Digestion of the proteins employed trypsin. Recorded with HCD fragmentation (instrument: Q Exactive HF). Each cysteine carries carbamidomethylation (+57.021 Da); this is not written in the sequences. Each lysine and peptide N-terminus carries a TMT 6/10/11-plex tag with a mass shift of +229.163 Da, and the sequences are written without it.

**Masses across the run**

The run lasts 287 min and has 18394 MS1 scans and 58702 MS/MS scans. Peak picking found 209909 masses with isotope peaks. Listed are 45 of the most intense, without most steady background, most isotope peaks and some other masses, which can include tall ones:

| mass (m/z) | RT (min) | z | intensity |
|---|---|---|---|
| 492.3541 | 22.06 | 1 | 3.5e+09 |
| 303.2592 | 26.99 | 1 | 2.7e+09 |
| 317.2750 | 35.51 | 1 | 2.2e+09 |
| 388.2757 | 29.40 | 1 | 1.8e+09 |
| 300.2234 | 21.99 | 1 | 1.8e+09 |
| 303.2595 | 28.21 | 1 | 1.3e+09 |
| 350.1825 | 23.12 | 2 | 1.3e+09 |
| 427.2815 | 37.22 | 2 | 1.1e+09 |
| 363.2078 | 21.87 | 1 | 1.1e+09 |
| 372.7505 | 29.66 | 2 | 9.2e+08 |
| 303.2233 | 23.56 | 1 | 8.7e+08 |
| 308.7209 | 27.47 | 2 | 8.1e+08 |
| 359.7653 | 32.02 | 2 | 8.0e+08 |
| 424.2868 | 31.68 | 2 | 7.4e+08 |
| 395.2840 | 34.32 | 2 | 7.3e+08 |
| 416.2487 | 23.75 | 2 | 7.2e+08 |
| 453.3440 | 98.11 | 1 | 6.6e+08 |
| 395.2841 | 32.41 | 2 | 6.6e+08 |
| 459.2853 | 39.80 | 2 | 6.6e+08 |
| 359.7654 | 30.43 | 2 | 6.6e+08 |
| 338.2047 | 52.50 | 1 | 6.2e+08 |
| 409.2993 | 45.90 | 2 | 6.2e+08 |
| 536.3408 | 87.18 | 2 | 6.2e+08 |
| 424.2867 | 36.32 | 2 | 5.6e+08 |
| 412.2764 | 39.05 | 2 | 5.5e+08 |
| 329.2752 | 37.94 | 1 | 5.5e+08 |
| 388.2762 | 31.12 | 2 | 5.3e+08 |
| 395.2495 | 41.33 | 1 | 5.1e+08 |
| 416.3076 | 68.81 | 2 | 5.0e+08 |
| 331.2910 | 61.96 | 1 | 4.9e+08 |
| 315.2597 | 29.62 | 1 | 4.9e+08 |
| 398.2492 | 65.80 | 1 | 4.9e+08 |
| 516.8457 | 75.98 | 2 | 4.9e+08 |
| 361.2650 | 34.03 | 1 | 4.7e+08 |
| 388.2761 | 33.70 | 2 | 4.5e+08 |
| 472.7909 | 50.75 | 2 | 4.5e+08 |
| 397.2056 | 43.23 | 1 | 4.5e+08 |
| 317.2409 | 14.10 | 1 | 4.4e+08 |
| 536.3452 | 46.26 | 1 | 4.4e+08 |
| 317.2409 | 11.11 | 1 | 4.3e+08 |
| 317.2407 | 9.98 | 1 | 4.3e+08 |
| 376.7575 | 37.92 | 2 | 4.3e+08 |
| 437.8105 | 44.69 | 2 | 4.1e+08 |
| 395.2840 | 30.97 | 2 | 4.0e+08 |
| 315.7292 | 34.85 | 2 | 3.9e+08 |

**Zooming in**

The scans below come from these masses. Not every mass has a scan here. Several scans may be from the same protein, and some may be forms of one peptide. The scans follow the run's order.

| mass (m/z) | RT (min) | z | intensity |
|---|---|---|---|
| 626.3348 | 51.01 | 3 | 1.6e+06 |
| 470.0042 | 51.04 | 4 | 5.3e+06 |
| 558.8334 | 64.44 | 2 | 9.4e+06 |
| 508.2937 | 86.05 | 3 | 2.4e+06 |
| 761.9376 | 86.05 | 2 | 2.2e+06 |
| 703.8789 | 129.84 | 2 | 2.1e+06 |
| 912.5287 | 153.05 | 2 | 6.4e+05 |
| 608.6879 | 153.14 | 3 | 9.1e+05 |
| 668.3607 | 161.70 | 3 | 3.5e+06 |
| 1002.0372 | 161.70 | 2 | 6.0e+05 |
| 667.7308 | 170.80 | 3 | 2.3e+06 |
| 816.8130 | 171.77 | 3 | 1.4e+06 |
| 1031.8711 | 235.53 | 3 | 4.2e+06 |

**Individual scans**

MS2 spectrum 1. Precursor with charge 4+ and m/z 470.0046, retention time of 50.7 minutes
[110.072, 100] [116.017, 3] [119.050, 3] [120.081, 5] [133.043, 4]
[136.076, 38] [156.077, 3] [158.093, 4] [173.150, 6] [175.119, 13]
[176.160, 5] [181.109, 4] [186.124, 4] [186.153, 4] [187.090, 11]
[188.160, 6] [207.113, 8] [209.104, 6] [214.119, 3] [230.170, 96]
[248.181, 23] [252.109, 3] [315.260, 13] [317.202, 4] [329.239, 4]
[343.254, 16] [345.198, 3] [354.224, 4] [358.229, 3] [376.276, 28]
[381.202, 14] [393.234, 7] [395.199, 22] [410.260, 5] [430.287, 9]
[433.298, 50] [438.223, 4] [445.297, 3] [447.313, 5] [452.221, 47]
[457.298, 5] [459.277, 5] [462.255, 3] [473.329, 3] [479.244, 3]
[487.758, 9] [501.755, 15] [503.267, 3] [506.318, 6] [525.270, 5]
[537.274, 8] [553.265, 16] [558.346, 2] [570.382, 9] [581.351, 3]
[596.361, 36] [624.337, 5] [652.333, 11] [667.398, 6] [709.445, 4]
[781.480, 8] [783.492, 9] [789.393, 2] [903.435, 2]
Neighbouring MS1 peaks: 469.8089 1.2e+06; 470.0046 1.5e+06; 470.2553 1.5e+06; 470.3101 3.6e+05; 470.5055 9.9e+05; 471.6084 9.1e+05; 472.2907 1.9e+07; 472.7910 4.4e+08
Matched peaks:
  376.276 y1+ +K
  433.298 y2+ +G
  596.361 y3+ +Y
  667.398 y4+ +A
  393.234 b1+ +Y
  553.265 b2+ +C
  652.333 b3+ +V
  789.393 b4+ +H
  395.199 b4++
  903.435 b5+ +N
  452.221 b5++
  501.755 b6++ +V
  537.274 b7++ +A
  525.270 a2+
  624.337 a3+
  181.109 internal-AH-CO
  186.124 internal-NV-CO
  209.104 internal-AH
  214.119 internal-NV
  252.109 internal-HN
  110.072 H immonium
  133.043 C(cam) immonium
  136.076 Y immonium
  230.170 tag ion
Top hit: YCVHNVAHAYGK
Confidence: high

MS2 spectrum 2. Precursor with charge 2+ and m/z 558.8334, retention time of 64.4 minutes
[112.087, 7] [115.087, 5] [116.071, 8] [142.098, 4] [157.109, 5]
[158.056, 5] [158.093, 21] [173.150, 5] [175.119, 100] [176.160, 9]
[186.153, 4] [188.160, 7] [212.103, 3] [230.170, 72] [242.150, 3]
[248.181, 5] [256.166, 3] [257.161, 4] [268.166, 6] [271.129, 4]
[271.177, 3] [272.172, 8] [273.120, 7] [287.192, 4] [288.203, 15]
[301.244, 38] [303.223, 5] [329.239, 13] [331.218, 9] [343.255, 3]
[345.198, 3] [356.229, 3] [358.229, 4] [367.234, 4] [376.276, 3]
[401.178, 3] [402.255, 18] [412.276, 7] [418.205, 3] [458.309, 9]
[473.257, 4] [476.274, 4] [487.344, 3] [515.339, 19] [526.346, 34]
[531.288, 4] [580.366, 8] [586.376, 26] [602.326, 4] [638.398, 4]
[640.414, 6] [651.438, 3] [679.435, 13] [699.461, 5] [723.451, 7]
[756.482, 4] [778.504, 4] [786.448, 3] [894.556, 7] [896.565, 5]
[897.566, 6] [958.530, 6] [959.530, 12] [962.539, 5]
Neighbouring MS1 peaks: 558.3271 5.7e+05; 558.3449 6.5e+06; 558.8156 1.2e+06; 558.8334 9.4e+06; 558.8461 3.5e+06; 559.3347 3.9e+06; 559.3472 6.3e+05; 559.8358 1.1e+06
Matched peaks:
  175.119 y1+ +R
  418.205 y4+ +GAD
  531.288 y5+ +L
  602.326 y6+ +A
  786.448 y8+ +AL
  331.218 b1+ +T
  402.255 b2+ +A
  515.339 b3+ +L
  586.376 b4+ +A
  699.461 b5+ +L
  756.482 b6+ +G
  157.109 y1-H2O+
  158.093 y1-NH3+
  273.120 y2-NH3+
  401.178 y4-NH3+
  303.223 a1+
  487.344 a3+
  242.150 internal-ALG
  256.166 internal-ALA
  112.087 R-NH3 immonium
  230.170 tag ion
Top hit: TALALGADR
Confidence: high

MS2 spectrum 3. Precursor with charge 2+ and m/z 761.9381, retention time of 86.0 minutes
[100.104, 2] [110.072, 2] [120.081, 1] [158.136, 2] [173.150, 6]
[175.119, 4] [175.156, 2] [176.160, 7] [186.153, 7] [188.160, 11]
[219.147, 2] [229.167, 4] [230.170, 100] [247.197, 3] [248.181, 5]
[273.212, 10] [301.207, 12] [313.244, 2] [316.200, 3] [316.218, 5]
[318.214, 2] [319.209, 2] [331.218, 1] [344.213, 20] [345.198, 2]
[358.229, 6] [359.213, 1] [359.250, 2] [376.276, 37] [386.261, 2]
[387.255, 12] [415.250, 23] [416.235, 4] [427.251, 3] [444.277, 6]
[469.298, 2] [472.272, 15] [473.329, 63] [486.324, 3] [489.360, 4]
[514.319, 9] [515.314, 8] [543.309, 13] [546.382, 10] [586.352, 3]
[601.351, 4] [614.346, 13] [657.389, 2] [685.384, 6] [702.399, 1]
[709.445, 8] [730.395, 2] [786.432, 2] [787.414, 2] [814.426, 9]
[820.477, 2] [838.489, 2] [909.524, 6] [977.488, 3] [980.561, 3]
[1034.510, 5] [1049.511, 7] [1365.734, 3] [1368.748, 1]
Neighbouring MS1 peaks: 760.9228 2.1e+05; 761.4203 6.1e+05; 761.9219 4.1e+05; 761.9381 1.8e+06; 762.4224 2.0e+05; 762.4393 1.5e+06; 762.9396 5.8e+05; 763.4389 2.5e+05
Matched peaks:
  376.276 y1+ +K
  489.360 y2+ +L
  546.382 y3+ +G
  709.445 y4+ +Y
  838.489 y5+ +E
  909.524 y6+ +A
  980.561 y7+ +A
  301.207 b1+ +A
  358.229 b2+ +G
  472.272 b3+ +N
  543.309 b4+ +A
  614.346 b5+ +A
  685.384 b6+ +A
  814.426 b7+ +E
  977.488 b8+ +Y
  1034.510 b9+ +G
  359.250 y1-NH3+
  820.477 y5-H2O+
  273.212 a1+
  444.277 a3+
  515.314 a4+
  586.352 a5+
  657.389 a6+
  786.432 a7+
  230.170 tag ion
Top hit: AGNAAAEYGLK
Confidence: high
Probably mixed in: NAVSEGFDPK (2+), giving b2+ 415.250, y2+ 473.329, b3+ 514.319, b4+ 601.351, b5+ 730.395, b6+ 787.414, b8+ 1049.511

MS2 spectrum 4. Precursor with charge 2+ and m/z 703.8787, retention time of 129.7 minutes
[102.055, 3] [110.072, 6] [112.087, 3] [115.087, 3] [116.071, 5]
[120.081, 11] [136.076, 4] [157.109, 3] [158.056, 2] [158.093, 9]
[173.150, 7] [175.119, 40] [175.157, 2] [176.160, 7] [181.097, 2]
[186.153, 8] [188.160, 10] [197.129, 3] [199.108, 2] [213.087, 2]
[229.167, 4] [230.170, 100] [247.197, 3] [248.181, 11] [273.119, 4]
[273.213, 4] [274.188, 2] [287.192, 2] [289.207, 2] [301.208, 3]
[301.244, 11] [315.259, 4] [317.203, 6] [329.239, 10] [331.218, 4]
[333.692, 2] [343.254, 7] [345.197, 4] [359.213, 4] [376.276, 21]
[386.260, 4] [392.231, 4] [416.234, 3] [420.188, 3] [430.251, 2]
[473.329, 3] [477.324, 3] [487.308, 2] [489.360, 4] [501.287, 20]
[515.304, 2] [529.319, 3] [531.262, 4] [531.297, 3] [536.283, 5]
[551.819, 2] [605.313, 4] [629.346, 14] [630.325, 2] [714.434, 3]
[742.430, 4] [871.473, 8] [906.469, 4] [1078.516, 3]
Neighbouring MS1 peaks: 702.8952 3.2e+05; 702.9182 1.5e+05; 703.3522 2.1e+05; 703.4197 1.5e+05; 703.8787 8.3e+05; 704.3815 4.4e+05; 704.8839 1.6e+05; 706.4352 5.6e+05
Matched peaks:
  175.119 y1+ +R
  536.283 y4+ +VFD
  906.469 y7+ +QIE
  1078.516 y9+ +GD
  329.239 b1+ +V
  386.260 b2+ +G
  501.287 b3+ +D
  629.346 b4+ +Q
  742.430 b5+ +I
  871.473 b6+ +E
  157.109 y1-H2O+
  158.093 y1-NH3+
  273.119 y2-NH3+
  420.188 y3-NH3+
  301.244 a1+
  714.434 a5+
  102.055 E immonium
  112.087 R-NH3 immonium
  120.081 F immonium
  230.170 tag ion
Top hit: VGDQIEVFDR
Confidence: high

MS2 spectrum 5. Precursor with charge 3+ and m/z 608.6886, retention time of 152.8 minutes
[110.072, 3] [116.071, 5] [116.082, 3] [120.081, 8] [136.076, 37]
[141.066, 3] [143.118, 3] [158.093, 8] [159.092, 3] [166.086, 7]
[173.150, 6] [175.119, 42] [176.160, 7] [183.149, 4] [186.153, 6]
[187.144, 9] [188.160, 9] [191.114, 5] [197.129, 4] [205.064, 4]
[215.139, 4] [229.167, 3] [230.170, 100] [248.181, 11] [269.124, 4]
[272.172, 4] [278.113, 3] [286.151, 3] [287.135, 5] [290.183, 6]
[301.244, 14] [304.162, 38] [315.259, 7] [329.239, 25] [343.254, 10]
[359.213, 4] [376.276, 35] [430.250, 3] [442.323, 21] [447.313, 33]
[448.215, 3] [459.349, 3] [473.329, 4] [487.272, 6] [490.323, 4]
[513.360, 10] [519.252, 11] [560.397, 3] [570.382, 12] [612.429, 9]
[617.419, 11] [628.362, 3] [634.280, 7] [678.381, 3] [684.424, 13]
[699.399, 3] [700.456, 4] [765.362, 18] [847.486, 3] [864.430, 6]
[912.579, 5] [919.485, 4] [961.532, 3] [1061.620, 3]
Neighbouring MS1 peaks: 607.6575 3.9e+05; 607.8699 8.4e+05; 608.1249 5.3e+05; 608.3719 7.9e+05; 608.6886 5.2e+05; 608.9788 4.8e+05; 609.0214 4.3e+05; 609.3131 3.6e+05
Matched peaks:
  376.276 y1+ +K
  447.313 y2+ +A
  560.397 y3+ +L
  617.419 y4+ +G
  329.239 b1+ +V
  442.323 b2+ +L
  570.382 b3+ +Q
  684.424 b4+ +N
  847.486 b5+ +Y
  961.532 b6+ +N
  700.456 y5-CH4SO+
  301.244 a1+
  519.252 internal-LQNY
  136.076 Y immonium
  230.170 tag ion
Top hit: VLQNYNVM[Oxidation]GLAK
Confidence: high

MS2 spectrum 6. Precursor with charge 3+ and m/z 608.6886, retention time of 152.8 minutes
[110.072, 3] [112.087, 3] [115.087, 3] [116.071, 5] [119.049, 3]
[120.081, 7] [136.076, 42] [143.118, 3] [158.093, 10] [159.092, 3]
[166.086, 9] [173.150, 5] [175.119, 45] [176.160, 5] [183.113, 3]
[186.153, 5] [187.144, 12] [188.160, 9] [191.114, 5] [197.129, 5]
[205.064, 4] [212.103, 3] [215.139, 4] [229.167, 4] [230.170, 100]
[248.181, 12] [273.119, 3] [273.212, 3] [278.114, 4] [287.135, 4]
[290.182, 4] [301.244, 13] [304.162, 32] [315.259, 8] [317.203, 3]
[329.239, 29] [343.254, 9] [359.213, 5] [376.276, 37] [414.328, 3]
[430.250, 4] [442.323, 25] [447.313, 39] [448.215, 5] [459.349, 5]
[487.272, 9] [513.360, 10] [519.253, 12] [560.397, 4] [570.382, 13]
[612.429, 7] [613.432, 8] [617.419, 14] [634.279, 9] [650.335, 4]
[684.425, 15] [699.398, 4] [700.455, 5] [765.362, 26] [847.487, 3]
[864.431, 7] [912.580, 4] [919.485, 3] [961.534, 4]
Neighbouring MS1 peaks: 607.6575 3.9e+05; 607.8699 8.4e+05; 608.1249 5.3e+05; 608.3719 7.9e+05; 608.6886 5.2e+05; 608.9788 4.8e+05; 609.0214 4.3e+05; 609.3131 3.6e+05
Same precursor as scan 5 and at about the same time. The peaks in common include scan 5's b3+, b4+, b5+, b6+, y1+, y2+, y3+ and y4+.
Matched peaks:
  376.276 y1+ +K
  447.313 y2+ +A
  560.397 y3+ +L
  617.419 y4+ +G
  329.239 b1+ +V
  442.323 b2+ +L
  570.382 b3+ +Q
  684.425 b4+ +N
  847.487 b5+ +Y
  961.534 b6+ +N
  700.455 y5-CH4SO+
  301.244 a1+
  414.328 a2+
  519.253 internal-LQNY
  136.076 Y immonium
  230.170 tag ion
Top hit: VLQNYNVM[Oxidation]GLAK
Confidence: high

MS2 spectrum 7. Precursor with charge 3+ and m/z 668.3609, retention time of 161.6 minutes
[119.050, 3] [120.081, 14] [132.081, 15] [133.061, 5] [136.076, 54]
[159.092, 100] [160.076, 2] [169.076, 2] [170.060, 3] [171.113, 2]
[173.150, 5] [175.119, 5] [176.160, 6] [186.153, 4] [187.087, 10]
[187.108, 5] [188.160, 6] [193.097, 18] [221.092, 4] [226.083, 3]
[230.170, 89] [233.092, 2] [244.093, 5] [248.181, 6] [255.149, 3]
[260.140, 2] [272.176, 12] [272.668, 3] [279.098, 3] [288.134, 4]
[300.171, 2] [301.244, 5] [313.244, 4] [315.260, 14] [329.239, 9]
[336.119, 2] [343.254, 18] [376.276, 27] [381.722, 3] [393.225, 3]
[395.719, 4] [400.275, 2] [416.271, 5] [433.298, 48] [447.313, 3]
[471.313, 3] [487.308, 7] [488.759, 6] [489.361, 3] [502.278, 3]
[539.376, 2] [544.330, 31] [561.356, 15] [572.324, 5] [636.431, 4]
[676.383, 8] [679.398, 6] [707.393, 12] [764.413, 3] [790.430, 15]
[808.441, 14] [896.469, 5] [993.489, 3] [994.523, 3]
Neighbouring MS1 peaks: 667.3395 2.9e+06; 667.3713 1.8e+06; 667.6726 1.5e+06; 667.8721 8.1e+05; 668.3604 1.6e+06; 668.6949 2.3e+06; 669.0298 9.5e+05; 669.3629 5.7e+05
Matched peaks:
  376.276 y1+ +K
  433.298 y2+ +G
  561.356 y3+ +Q
  676.383 y4+ +D
  896.469 y6+ +GY
  329.239 b1+ +V
  416.271 b2+ +S
  487.308 b3+ +A
  544.330 b4+ +G
  707.393 b5+ +Y
  808.441 b6+ +T
  994.523 b7+ +W
  272.668 y3-NH3++
  790.430 b6-H2O+
  301.244 a1+
  679.398 a5+
  171.113 internal-IG
  193.097 internal-GY-CO
  221.092 internal-GY
  244.093 internal-DQ
  260.140 internal-TW-CO
  272.176 internal-WI-CO
  279.098 internal-YD
  288.134 internal-TW
  300.171 internal-WI
  336.119 internal-GYD
  136.076 Y immonium
  159.092 W immonium
  230.170 tag ion
Top hit: VSAGYTWIGYDQGK
Confidence: high

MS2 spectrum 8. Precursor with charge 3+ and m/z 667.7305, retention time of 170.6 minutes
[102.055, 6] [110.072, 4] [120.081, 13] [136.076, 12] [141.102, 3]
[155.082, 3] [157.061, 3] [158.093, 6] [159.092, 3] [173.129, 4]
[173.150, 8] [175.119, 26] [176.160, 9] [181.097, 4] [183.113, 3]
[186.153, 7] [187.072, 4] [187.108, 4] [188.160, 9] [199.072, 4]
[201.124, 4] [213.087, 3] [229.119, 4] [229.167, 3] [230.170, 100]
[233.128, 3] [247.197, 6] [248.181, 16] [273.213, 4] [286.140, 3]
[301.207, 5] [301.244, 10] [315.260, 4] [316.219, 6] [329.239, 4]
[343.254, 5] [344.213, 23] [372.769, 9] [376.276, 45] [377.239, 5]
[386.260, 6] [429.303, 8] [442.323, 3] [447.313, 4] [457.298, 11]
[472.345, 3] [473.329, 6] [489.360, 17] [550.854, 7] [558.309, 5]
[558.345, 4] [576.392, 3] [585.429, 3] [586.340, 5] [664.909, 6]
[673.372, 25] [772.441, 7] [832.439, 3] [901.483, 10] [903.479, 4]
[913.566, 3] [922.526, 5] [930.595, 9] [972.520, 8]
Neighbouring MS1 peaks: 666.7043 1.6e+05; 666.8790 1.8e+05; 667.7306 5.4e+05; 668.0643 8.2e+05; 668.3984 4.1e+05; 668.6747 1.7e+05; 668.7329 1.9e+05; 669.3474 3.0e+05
Matched peaks:
  175.119 y1+ +R
  372.769 y4++ +VLK
  930.595 y6+ +GE
  550.854 y8++ +AV
  664.909 y10++ +VE
  344.213 b1+ +N
  457.298 b2+ +I
  558.345 b3+ +T
  673.372 b4+ +D
  772.441 b5+ +V
  901.483 b6+ +E
  972.520 b7+ +A
  158.093 y1-NH3+
  913.566 y6-NH3+
  316.219 a1+
  429.303 a2+
  286.140 internal-VGE
  102.055 E immonium
  230.170 tag ion
Top hit: NITDVEAVGEVLKR
Confidence: high

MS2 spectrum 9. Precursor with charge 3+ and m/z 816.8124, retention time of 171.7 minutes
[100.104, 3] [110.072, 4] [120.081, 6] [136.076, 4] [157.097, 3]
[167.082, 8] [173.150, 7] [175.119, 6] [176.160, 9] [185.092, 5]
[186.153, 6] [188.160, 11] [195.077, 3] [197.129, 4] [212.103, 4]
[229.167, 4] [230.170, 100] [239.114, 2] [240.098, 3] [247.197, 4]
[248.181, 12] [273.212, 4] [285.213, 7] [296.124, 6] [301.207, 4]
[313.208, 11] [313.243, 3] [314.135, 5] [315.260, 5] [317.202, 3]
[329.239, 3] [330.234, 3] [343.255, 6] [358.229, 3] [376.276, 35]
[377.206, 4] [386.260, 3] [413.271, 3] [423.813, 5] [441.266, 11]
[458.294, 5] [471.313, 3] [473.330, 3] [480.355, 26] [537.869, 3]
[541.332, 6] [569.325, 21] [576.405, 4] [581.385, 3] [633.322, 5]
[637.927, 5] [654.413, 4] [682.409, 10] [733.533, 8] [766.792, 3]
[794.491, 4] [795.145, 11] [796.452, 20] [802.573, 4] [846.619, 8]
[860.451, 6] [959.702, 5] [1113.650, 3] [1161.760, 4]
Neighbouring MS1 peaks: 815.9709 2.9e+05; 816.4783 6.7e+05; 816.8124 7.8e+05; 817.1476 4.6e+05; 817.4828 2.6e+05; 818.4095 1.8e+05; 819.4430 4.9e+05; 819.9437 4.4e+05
Matched peaks:
  376.276 y1+ +K
  733.533 y2+ +K
  846.619 y3+ +I
  423.813 y3++
  959.702 y4+ +I
  480.355 y4++
  537.869 y5++ +D
  1161.760 y6+ +S
  581.385 y6++
  637.927 y7++ +I
  794.491 y10++ +PSE
  377.206 b1+ +M[Oxidation]
  633.322 b3+ +QQ
  860.451 b5+ +LN
  441.266 b2-CH4SO+
  569.325 b3-CH4SO+
  682.409 b4-CH4SO+
  796.452 b5-CH4SO+
  795.145 prec-CH4SO+++
  296.124 internal-PSE-H2O
  314.135 internal-PSE
  230.170 tag ion
Top hit: M[Oxidation]QQLNPSEISDIIKK isolated at M+1
Confidence: high

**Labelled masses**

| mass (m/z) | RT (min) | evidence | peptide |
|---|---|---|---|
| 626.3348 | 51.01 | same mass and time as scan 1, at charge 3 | YCVHNVAHAYGK |
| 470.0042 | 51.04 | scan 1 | YCVHNVAHAYGK |
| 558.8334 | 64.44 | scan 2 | TALALGADR |
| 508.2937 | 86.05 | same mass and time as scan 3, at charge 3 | AGNAAAEYGLK |
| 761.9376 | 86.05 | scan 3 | AGNAAAEYGLK |
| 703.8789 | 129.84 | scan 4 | VGDQIEVFDR |
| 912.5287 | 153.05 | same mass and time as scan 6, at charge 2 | VLQNYNVM[Oxidation]GLAK |
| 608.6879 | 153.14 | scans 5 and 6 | VLQNYNVM[Oxidation]GLAK |
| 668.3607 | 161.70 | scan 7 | VSAGYTWIGYDQGK |
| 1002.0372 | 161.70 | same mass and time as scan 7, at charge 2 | VSAGYTWIGYDQGK |
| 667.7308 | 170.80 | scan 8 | NITDVEAVGEVLKR |
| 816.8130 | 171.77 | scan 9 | M[Oxidation]QQLNPSEISDIIKK isolated at M+1 |
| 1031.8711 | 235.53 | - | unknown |